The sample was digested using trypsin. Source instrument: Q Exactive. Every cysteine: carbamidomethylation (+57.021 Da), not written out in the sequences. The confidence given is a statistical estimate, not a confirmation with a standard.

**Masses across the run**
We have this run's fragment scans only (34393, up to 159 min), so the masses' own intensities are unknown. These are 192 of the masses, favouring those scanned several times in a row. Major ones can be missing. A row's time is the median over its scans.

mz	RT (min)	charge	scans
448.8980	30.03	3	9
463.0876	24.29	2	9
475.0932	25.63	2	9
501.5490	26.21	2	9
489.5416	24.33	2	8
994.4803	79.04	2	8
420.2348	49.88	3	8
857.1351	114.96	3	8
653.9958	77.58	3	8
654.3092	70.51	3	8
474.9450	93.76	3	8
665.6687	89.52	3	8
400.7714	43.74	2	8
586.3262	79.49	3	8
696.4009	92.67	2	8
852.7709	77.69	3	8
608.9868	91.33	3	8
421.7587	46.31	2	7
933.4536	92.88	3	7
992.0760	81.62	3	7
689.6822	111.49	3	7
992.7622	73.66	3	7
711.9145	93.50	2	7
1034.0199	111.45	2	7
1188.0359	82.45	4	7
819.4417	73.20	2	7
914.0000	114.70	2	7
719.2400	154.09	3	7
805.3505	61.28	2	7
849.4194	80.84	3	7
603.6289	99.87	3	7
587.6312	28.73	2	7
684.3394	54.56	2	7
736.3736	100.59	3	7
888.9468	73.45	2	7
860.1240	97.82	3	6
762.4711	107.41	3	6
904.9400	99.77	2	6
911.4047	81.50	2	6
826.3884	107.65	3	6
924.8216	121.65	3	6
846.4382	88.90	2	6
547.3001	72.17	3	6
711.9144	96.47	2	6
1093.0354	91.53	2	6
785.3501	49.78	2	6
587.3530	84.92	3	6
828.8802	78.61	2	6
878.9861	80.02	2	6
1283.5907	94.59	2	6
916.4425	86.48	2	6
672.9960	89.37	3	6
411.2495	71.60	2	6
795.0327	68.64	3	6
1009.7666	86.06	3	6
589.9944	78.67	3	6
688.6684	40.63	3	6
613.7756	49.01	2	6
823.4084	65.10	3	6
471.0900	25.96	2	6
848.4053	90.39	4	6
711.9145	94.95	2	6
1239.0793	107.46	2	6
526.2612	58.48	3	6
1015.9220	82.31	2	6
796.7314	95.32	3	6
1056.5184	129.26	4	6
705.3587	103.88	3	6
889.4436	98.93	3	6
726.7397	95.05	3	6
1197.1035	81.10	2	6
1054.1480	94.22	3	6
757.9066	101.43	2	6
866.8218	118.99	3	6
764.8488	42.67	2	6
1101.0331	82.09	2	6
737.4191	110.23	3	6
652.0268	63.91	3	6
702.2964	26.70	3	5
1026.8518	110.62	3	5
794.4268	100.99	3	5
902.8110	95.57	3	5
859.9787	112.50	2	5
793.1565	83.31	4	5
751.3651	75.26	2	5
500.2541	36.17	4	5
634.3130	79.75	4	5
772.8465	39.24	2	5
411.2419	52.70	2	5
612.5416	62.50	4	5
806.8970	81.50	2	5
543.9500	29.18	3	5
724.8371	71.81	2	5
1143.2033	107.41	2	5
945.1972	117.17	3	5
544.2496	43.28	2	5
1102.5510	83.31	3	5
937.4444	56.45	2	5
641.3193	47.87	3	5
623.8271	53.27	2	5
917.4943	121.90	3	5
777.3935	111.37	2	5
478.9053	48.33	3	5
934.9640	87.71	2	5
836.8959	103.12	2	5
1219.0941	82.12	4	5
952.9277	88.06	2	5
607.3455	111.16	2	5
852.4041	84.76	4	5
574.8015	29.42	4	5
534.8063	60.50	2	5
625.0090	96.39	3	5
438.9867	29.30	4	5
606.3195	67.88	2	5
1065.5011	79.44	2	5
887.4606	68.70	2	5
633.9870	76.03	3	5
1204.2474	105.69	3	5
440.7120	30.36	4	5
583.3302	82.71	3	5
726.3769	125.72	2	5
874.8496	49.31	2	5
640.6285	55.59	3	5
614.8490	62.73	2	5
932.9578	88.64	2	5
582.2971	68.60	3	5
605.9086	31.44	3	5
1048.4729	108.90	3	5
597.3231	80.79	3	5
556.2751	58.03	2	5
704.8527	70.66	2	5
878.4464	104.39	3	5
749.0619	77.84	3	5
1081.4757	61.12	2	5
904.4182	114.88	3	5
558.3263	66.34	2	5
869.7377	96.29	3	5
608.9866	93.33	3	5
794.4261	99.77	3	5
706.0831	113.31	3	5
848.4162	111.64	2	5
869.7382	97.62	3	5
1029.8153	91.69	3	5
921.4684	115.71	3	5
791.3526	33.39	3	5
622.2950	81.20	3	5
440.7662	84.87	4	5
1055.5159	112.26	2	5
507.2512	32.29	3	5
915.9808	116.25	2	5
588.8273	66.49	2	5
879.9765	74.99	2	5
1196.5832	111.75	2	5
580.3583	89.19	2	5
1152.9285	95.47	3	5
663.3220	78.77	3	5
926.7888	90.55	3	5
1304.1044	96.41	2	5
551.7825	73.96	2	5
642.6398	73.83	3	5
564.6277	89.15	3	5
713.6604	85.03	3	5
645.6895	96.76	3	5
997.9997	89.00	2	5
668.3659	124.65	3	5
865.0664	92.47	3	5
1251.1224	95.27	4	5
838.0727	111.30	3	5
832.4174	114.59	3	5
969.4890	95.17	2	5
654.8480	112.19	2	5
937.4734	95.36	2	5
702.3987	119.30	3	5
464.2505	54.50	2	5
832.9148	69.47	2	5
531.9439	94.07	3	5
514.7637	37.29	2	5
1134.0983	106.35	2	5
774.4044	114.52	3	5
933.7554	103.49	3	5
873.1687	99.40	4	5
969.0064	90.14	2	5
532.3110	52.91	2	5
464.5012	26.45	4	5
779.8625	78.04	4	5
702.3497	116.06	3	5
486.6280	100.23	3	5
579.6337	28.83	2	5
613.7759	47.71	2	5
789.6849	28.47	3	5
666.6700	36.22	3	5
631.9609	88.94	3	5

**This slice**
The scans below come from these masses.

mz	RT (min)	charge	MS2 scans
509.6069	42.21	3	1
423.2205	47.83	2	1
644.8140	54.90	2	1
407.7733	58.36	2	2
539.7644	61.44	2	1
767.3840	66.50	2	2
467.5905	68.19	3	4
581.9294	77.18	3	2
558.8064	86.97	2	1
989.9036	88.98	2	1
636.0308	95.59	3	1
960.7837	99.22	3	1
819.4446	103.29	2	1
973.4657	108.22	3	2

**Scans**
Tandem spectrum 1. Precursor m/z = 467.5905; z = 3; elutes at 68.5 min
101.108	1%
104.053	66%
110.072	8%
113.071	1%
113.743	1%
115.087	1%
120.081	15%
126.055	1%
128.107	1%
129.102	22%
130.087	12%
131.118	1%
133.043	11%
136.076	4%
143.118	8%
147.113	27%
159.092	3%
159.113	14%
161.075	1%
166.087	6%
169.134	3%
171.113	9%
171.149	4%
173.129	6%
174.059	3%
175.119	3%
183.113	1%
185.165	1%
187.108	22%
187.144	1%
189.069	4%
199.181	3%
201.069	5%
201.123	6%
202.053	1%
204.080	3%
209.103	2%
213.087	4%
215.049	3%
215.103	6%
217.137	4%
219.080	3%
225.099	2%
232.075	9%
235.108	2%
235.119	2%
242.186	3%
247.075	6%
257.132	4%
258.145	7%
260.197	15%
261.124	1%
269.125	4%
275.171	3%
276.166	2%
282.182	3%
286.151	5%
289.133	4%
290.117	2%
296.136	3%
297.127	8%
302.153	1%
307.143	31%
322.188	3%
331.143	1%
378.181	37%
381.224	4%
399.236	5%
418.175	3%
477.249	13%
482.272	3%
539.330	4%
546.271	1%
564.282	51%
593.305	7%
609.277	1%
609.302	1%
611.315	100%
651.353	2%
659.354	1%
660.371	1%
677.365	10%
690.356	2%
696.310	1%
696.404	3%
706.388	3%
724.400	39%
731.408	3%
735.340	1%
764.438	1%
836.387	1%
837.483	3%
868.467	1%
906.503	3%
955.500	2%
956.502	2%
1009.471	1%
Potential peptides:
1. ERIPDILNAACK picked at isotope +1, 90%
Labelled peaks:
101.108 → imm(K)
129.102 → y1-H2O
130.087 → y1-NH3
133.043 → imm(C(cam))
147.113 → y1
269.125 → b2-NH3
286.151 → b2
289.133 → y2-H2O
290.117 → y2-NH3
307.143 → y2
378.181 → y3
381.224 → b3-H2O
399.236 → b3
482.272 → internal RIPD
593.305 → b5-H2O
611.315 → b5
696.404 → a6
706.388 → b6-H2O
724.400 → b6
837.483 → b7

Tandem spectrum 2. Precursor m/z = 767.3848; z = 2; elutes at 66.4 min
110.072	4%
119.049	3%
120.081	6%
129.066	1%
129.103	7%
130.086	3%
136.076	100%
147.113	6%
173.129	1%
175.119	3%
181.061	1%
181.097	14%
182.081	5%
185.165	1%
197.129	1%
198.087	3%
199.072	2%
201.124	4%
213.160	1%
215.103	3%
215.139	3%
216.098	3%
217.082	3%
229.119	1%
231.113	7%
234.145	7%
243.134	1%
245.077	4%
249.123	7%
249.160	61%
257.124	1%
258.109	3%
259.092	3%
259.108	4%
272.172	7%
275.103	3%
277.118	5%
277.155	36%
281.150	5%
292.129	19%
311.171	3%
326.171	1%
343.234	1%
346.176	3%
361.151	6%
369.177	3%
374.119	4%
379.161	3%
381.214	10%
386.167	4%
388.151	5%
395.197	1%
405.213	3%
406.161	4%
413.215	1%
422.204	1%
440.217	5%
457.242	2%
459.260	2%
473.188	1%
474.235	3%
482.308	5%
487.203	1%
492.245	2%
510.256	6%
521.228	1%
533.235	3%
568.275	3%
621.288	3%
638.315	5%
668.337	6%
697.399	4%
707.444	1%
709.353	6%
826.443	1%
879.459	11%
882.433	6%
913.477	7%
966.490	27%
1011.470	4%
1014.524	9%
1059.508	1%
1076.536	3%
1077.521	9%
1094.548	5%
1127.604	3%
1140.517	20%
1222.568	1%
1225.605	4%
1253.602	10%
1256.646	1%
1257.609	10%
Potential peptides:
1. EFELTSETNPIPR picked at isotope +1, 90%
Labelled peaks:
120.081 → imm(F)
175.119 → y1
249.123 → a2
259.108 → b2-H2O
272.172 → y2
277.118 → b2
388.151 → b3-H2O
405.213 → y7-NH3^2+
406.161 → b3
457.242 → y8^2+
482.308 → y4
697.399 → y6
826.443 → y7
913.477 → y8
1014.524 → y9
1127.604 → y10
1256.646 → y11

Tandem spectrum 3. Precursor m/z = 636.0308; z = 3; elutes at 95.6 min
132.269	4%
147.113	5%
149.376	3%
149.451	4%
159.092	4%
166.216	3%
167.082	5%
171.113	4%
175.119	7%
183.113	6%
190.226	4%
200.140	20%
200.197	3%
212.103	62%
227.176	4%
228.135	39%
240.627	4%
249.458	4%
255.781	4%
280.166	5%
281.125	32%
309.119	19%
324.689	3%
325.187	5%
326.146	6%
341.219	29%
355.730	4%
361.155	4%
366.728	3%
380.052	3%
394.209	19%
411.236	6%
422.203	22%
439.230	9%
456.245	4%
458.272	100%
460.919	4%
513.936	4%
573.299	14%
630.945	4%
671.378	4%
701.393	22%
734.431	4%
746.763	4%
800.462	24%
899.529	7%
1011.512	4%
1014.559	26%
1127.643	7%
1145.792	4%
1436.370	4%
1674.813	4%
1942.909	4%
Potential peptides:
1. GGPNIINLLDVVKDPVSR, 99%
Labelled peaks:
175.119 → y1
200.140 → internal NI-CO
212.103 → b3
227.176 → internal II
228.135 → internal NI
309.119 → b4-NH3
325.187 → internal PNI
326.146 → b4
341.219 → internal NII
411.236 → a5
422.203 → b5-NH3
439.230 → b5
456.245 → internal NLLD
458.272 → y4
573.299 → y5
701.393 → y6
734.431 → y13^2+
800.462 → y7
899.529 → y8
1014.559 → y9
1127.643 → y10

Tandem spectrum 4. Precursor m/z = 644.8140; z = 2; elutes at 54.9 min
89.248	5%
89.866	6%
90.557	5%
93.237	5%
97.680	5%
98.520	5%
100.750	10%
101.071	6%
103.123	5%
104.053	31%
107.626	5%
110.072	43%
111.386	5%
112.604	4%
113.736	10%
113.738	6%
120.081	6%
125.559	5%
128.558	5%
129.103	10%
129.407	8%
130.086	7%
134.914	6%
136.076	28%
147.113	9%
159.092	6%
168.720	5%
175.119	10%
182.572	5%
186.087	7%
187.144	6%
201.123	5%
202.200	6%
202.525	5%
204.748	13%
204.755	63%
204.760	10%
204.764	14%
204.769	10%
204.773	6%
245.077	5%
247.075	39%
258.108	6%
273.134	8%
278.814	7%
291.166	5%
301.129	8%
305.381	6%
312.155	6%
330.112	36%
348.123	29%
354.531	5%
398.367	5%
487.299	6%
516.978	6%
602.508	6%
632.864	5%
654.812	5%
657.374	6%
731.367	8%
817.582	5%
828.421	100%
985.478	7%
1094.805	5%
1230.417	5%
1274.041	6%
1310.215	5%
Potential peptides:
1. MDTLPEDIQAR, 95%
Labelled peaks:
101.071 → imm(Q)
104.053 → imm(M)
175.119 → y1
247.075 → b2
330.112 → b3-H2O
348.123 → b3
487.299 → y4
731.367 → y6
828.421 → y7

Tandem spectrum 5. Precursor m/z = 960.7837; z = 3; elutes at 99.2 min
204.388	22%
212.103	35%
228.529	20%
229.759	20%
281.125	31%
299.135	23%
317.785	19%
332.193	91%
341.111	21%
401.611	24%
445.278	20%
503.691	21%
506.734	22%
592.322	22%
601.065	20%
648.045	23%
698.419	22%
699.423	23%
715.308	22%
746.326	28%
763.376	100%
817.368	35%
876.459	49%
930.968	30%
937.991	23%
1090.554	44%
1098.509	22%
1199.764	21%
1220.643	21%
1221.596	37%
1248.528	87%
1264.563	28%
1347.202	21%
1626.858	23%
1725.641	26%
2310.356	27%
Potential peptides:
1. MSNYHIATTDNPNSLMDVLSCALGQK, 90%
Labelled peaks:
212.103 → internal NP
281.125 → internal PNS-H2O
299.135 → internal PNS
332.193 → y3
445.278 → y4
746.326 → b6
763.376 → y7
817.368 → b7
876.459 → y8
1090.554 → y10
1221.596 → y11
1248.528 → b11

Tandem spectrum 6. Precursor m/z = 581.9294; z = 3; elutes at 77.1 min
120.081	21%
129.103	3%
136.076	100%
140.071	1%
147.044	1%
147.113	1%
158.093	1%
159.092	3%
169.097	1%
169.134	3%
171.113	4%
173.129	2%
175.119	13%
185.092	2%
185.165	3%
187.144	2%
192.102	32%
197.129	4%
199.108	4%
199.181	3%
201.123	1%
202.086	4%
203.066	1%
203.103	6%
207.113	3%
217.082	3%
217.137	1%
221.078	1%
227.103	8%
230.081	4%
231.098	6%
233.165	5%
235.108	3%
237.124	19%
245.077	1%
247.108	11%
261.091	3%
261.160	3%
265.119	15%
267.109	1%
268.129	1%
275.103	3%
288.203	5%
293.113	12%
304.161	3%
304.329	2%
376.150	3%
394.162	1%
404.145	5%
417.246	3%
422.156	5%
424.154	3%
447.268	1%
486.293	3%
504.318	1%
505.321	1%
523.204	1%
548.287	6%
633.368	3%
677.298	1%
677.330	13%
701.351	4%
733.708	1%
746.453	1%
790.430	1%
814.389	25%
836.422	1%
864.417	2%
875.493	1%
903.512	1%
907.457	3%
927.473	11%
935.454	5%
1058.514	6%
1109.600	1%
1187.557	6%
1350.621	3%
Potential peptides:
1. YTEYEMIHEMIER, 99%
Labelled peaks:
136.076 → imm(Y)
158.093 → y1-NH3
175.119 → y1
203.103 → internal TE-CO
231.098 → internal TE
237.124 → a2
247.108 → b2-H2O
261.091 → internal EM
265.119 → b2
267.109 → internal HE
275.103 → internal EY-H2O
293.113 → internal EY
304.161 → y2
376.150 → b3-H2O
394.162 → b3
404.145 → internal EYE-H2O
417.246 → y3
422.156 → internal EYE
424.154 → internal YEM
523.204 → internal TEYE
548.287 → y4
677.330 → y5
814.389 → y6
927.473 → y7
1058.514 → y8
1187.557 → y9
1350.621 → y10

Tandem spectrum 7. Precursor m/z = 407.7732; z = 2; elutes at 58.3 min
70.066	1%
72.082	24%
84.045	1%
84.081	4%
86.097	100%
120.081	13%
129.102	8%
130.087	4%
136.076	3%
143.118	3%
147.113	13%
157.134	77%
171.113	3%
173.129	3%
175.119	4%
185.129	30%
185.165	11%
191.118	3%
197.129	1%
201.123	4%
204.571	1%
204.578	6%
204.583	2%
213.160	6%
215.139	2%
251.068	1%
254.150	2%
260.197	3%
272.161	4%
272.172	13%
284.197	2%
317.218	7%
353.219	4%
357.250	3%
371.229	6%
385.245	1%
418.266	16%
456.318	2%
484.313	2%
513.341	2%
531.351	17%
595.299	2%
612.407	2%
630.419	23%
Potential peptides:
1. ALVLTGIK, 95%
Labelled peaks:
72.082 → imm(V)
84.081 → imm(K-NH3)
86.097 → imm(L/I)
129.102 → y1-H2O
130.087 → y1-NH3
143.118 → internal GI-CO
147.113 → y1
157.134 → a2
171.113 → internal GI
185.129 → b2
185.165 → internal LV-CO
197.129 → internal LT-H2O
201.123 → y4-NH3^2+
213.160 → internal LV
215.139 → internal LT
254.150 → internal LTG-H2O
260.197 → y2
272.161 → internal LTG
284.197 → b3
317.218 → y3
371.229 → internal VLTG
385.245 → internal LTGI
418.266 → y4
513.341 → y5-H2O
531.351 → y5
612.407 → y6-H2O
630.419 → y6

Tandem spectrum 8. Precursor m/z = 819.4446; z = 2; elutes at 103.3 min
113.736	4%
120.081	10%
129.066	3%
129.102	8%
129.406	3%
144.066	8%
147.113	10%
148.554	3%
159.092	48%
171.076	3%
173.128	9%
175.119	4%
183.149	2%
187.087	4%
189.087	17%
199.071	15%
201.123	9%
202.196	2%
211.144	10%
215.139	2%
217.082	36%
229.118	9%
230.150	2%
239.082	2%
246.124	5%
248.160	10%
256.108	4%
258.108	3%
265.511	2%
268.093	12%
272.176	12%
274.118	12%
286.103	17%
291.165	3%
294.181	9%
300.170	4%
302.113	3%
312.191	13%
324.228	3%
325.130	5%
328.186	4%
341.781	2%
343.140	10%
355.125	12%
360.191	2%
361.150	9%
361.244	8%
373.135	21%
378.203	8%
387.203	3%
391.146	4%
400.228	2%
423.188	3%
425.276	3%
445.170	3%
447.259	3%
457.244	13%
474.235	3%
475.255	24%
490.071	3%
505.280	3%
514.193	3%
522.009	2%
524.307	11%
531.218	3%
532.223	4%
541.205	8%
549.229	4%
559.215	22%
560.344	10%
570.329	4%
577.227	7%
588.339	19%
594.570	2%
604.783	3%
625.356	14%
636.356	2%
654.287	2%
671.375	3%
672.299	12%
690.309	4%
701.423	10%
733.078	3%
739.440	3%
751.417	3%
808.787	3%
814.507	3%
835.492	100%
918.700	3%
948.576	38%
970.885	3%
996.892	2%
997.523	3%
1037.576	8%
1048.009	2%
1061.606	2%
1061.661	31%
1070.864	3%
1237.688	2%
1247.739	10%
Potential peptides:
1. DTSSWIIPLTYITK, 99%
Labelled peaks:
129.102 → y1-H2O
147.113 → y1
159.092 → imm(W)
183.149 → internal IP-CO
189.087 → a2
199.071 → b2-H2O
211.144 → internal IP
215.139 → internal LT
217.082 → b2
230.150 → y2-H2O
246.124 → internal SW-CO
248.160 → y2
256.108 → internal SW-H2O
272.176 → internal WI-CO
274.118 → internal SW
286.103 → b3-H2O
294.181 → internal PLT-H2O
300.170 → internal WI
312.191 → internal PLT
324.228 → internal IIP
343.140 → internal SSW-H2O
360.191 → internal LTY-H2O
361.150 → internal SSW
361.244 → y3
373.135 → b4-H2O
378.203 → internal LTY
387.203 → internal SWI
391.146 → b4
425.276 → internal IPLT
474.235 → internal SSWI
475.255 → internal PLTY
524.307 → y4
549.229 → a5
559.215 → b5-H2O
577.227 → b5
588.339 → internal PLTYI
625.356 → y5
672.299 → b6-H2O
690.309 → b6
835.492 → y7
948.576 → y8
1061.661 → y9
1247.739 → y10

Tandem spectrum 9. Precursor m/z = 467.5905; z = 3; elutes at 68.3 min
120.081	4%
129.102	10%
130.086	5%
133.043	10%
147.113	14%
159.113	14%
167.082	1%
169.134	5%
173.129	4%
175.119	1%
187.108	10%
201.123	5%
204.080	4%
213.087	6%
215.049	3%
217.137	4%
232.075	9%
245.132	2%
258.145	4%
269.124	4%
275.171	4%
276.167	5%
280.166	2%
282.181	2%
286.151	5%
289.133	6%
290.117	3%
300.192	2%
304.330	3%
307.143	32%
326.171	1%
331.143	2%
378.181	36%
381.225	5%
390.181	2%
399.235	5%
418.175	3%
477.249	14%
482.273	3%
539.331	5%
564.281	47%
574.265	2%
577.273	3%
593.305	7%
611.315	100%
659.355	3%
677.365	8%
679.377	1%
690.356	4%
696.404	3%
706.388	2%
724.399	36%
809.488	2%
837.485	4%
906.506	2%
Potential peptides:
1. ERIPDILNAACK picked at isotope +1, 90%
Labelled peaks:
129.102 → y1-H2O
130.086 → y1-NH3
133.043 → imm(C(cam))
147.113 → y1
204.080 → internal AC-CO
213.087 → internal PD
232.075 → internal AC
269.124 → b2-NH3
286.151 → b2
289.133 → y2-H2O
290.117 → y2-NH3
307.143 → y2
326.171 → internal IPD
378.181 → y3
381.225 → b3-H2O
399.235 → b3
482.273 → internal RIPD
593.305 → b5-H2O
611.315 → b5
696.404 → a6
706.388 → b6-H2O
724.399 → b6
809.488 → a7
837.485 → b7

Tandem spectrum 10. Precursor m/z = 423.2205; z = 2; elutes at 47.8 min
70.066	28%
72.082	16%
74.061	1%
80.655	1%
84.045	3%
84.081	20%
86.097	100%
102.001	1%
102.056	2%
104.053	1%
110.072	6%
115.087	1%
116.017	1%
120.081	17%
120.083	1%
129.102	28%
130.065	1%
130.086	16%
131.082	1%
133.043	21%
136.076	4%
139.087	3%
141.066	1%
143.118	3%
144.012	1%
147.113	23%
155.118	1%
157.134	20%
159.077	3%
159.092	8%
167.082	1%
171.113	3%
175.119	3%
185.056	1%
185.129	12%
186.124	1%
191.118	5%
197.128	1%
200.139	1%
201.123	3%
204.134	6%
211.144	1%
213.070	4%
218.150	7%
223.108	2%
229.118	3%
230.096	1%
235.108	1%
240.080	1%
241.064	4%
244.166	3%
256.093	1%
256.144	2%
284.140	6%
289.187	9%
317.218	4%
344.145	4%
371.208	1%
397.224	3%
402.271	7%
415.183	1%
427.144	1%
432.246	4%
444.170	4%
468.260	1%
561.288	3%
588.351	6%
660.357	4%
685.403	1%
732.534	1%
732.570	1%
Potential peptides:
1. CPWLAAK, 99%
Labelled peaks:
70.066 → imm(P)
84.081 → imm(K-NH3)
86.097 → imm(L/I)
129.102 → y1-H2O
130.086 → y1-NH3
133.043 → a1
147.113 → y1
157.134 → internal LA-CO
159.092 → imm(W)
185.129 → internal LA
200.139 → y2-H2O
201.123 → y2-NH3
218.150 → y2
230.096 → a2
240.080 → b2-H2O
256.144 → internal PW-CO
284.140 → internal PW
289.187 → y3
371.208 → internal WLA
397.224 → internal PWL
402.271 → y4
444.170 → b3
468.260 → internal PWLA
588.351 → y5
685.403 → y6

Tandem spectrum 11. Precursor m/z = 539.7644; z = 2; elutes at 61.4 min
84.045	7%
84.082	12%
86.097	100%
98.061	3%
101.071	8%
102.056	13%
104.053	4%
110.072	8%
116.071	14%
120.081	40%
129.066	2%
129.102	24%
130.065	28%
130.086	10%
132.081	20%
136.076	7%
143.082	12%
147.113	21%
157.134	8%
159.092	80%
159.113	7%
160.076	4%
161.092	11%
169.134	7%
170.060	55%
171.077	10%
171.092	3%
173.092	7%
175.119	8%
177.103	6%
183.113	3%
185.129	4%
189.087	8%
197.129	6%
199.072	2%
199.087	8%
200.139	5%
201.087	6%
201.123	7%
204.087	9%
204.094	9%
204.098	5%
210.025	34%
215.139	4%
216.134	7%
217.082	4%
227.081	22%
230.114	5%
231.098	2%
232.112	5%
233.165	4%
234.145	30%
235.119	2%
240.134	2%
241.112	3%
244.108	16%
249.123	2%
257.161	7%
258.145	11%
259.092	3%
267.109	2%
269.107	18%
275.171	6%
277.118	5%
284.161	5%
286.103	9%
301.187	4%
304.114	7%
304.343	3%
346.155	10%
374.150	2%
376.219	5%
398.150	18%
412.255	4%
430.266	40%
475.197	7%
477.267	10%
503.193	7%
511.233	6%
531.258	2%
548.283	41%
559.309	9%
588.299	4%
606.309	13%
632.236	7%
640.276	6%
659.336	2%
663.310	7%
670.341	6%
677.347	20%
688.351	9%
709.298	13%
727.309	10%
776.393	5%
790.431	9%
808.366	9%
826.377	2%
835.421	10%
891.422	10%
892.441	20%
Potential peptides:
1. WGFEEPVSK, 99%
Labelled peaks:
84.045 → imm(E-H2O)
84.082 → imm(K-NH3)
102.056 → imm(E)
120.081 → imm(F)
129.102 → y1-H2O
130.086 → y1-NH3
147.113 → y1
159.092 → imm(W)
216.134 → y2-H2O
234.145 → y2
244.108 → b2
284.161 → internal PVS
412.255 → y4-H2O
430.266 → y4
559.309 → y5
670.341 → y6-H2O
688.351 → y6
835.421 → y7
892.441 → y8

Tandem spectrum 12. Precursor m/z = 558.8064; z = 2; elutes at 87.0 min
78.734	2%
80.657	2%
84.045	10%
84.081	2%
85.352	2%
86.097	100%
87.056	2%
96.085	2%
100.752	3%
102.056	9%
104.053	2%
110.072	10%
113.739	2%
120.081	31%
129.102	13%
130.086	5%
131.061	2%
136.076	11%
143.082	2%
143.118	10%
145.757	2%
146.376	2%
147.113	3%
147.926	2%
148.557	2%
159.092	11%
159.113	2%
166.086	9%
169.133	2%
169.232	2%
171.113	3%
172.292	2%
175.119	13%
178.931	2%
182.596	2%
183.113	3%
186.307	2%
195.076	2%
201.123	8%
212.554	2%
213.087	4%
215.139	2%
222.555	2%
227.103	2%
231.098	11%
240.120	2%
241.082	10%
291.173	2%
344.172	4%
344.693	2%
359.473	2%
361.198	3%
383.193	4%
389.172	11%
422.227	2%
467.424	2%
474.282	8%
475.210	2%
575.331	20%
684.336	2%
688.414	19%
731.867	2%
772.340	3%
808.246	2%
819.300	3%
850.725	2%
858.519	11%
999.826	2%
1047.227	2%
Potential peptides:
1. EEGLLTLWR, 99%
Labelled peaks:
84.045 → imm(E-H2O)
86.097 → imm(L/I)
102.056 → a1
143.118 → internal GL-CO
159.092 → imm(W)
171.113 → internal GL
175.119 → y1
215.139 → internal LT
231.098 → a2
241.082 → b2-H2O
344.172 → y2-NH3
361.198 → y2
474.282 → y3
575.331 → y4
688.414 → y5
858.519 → y7

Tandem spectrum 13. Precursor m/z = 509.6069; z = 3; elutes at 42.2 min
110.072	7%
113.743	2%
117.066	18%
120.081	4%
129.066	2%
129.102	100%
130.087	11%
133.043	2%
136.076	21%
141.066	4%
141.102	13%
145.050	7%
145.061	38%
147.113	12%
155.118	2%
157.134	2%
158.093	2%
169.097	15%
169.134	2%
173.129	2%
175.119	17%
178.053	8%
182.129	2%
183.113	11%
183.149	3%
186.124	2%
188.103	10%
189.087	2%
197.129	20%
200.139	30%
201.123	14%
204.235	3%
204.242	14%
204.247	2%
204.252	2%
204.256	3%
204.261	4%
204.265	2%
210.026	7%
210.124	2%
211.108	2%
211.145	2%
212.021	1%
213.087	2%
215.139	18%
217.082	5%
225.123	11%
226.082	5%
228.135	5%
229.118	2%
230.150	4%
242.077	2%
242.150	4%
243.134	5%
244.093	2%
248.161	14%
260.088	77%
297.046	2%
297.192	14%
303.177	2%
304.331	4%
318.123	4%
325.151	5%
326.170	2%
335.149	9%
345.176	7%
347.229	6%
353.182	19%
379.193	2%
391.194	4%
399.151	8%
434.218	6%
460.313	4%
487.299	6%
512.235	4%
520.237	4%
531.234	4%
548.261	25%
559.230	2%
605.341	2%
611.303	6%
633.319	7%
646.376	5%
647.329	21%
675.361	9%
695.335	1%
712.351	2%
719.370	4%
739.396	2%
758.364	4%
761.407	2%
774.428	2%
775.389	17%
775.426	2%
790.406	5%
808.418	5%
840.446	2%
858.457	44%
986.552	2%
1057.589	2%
Potential peptides:
1. SGDLPAKPDGEIVTK, 99%
Labelled peaks:
117.066 → a2
129.102 → y1-H2O
130.087 → y1-NH3
145.061 → b2
147.113 → y1
230.150 → y2-H2O
242.077 → b3-H2O
248.161 → y2
260.088 → b3
297.192 → internal PAK
326.170 → internal DLP
347.229 → y3
399.151 → internal PDGE
460.313 → y4
512.235 → internal PDGEI
611.303 → internal PDGEIV
646.376 → y6
761.407 → y7
840.446 → y8-H2O
858.457 → y8
986.552 → y9
1057.589 → y10

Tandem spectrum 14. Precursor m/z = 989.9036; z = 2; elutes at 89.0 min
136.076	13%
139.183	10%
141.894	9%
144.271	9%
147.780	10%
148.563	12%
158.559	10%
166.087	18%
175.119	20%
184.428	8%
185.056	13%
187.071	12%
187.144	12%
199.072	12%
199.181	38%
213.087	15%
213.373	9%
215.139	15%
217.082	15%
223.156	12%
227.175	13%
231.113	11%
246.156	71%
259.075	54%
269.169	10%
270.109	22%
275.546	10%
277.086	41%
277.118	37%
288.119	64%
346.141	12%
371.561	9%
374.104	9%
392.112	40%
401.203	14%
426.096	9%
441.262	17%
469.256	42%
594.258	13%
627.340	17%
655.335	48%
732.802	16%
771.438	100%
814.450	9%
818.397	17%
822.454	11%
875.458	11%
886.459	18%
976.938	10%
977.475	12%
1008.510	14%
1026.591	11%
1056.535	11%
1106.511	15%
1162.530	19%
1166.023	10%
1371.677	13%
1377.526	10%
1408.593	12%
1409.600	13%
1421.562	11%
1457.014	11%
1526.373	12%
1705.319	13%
Potential peptides: not identified

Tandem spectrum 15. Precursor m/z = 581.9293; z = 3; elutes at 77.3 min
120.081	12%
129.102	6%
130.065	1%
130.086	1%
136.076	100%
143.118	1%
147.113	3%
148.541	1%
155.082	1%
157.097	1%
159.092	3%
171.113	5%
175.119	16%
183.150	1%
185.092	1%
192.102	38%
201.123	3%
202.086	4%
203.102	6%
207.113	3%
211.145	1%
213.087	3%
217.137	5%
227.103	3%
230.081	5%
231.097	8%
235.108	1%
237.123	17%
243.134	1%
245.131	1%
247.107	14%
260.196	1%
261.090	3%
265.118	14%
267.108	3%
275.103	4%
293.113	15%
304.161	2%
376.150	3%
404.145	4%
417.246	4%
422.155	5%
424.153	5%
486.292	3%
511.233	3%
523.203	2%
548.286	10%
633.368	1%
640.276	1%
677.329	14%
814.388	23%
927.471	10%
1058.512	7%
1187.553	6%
The same precursor as scan 6 and at about the same time. Recurring here: scan 6's y2, y3, y4, y5, y6, y7, y8 and y9.
Potential peptides:
1. YTEYEMIHEMIER, 99%
Labelled peaks:
136.076 → imm(Y)
175.119 → y1
203.102 → internal TE-CO
213.087 → internal TE-H2O
217.137 → internal MI-CO
231.097 → internal TE
237.123 → a2
243.134 → internal IE
245.131 → internal MI
247.107 → b2-H2O
261.090 → internal EM
265.118 → b2
267.108 → internal HE
275.103 → internal EY-H2O
293.113 → internal EY
304.161 → y2
376.150 → b3-H2O
404.145 → internal EYE-H2O
417.246 → y3
422.155 → internal EYE
424.153 → internal YEM
511.233 → internal EMIH
523.203 → internal TEYE
548.286 → y4
677.329 → y5
814.388 → y6
927.471 → y7
1058.512 → y8
1187.553 → y9

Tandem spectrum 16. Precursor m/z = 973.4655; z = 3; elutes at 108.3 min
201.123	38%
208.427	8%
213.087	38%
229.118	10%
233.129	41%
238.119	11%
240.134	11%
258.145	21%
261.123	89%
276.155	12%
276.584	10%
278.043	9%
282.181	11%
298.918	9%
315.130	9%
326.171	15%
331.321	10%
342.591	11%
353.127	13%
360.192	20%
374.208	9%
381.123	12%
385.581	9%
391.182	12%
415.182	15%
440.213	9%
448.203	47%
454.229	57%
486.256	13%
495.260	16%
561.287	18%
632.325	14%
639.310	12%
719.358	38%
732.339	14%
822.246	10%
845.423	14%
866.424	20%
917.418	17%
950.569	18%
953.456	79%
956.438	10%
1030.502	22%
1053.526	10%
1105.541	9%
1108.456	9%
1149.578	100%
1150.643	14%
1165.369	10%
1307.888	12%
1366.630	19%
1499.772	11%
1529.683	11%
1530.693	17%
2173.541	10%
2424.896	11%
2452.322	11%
Potential peptides:
1. ANPDLQMFLPYVYGCPVSFSAIGDEK, 99%
Labelled peaks:
258.145 → y2-H2O
276.155 → y2
326.171 → internal PDL
360.192 → internal PYV
374.208 → internal LPY
381.123 → internal YGC
391.182 → y3
415.182 → internal IGDE
440.213 → internal NPDL
448.203 → y4
454.229 → internal PDLQ
561.287 → y5
632.325 → y6
639.310 → b6
719.358 → y7
732.339 → internal PDLQMF
866.424 → y8
917.418 → b8
953.456 → y9
1030.502 → b9
1149.578 → y11
1366.630 → y13
1529.683 → y14
1530.693 → y14 iso1

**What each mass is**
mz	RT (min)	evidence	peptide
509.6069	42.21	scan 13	SGDLPAKPDGEIVTK
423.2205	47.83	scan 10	CPWLAAK
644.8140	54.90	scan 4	MDTLPEDIQAR
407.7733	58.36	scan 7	ALVLTGIK
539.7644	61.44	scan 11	WGFEEPVSK
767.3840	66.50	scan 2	EFELTSETNPIPR picked at isotope +1
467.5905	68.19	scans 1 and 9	ERIPDILNAACK picked at isotope +1
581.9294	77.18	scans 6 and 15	YTEYEMIHEMIER
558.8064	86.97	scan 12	EEGLLTLWR
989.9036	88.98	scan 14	not assigned
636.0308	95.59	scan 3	GGPNIINLLDVVKDPVSR
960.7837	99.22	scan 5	MSNYHIATTDNPNSLMDVLSCALGQK
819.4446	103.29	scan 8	DTSSWIIPLTYITK
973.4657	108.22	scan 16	ANPDLQMFLPYVYGCPVSFSAIGDEK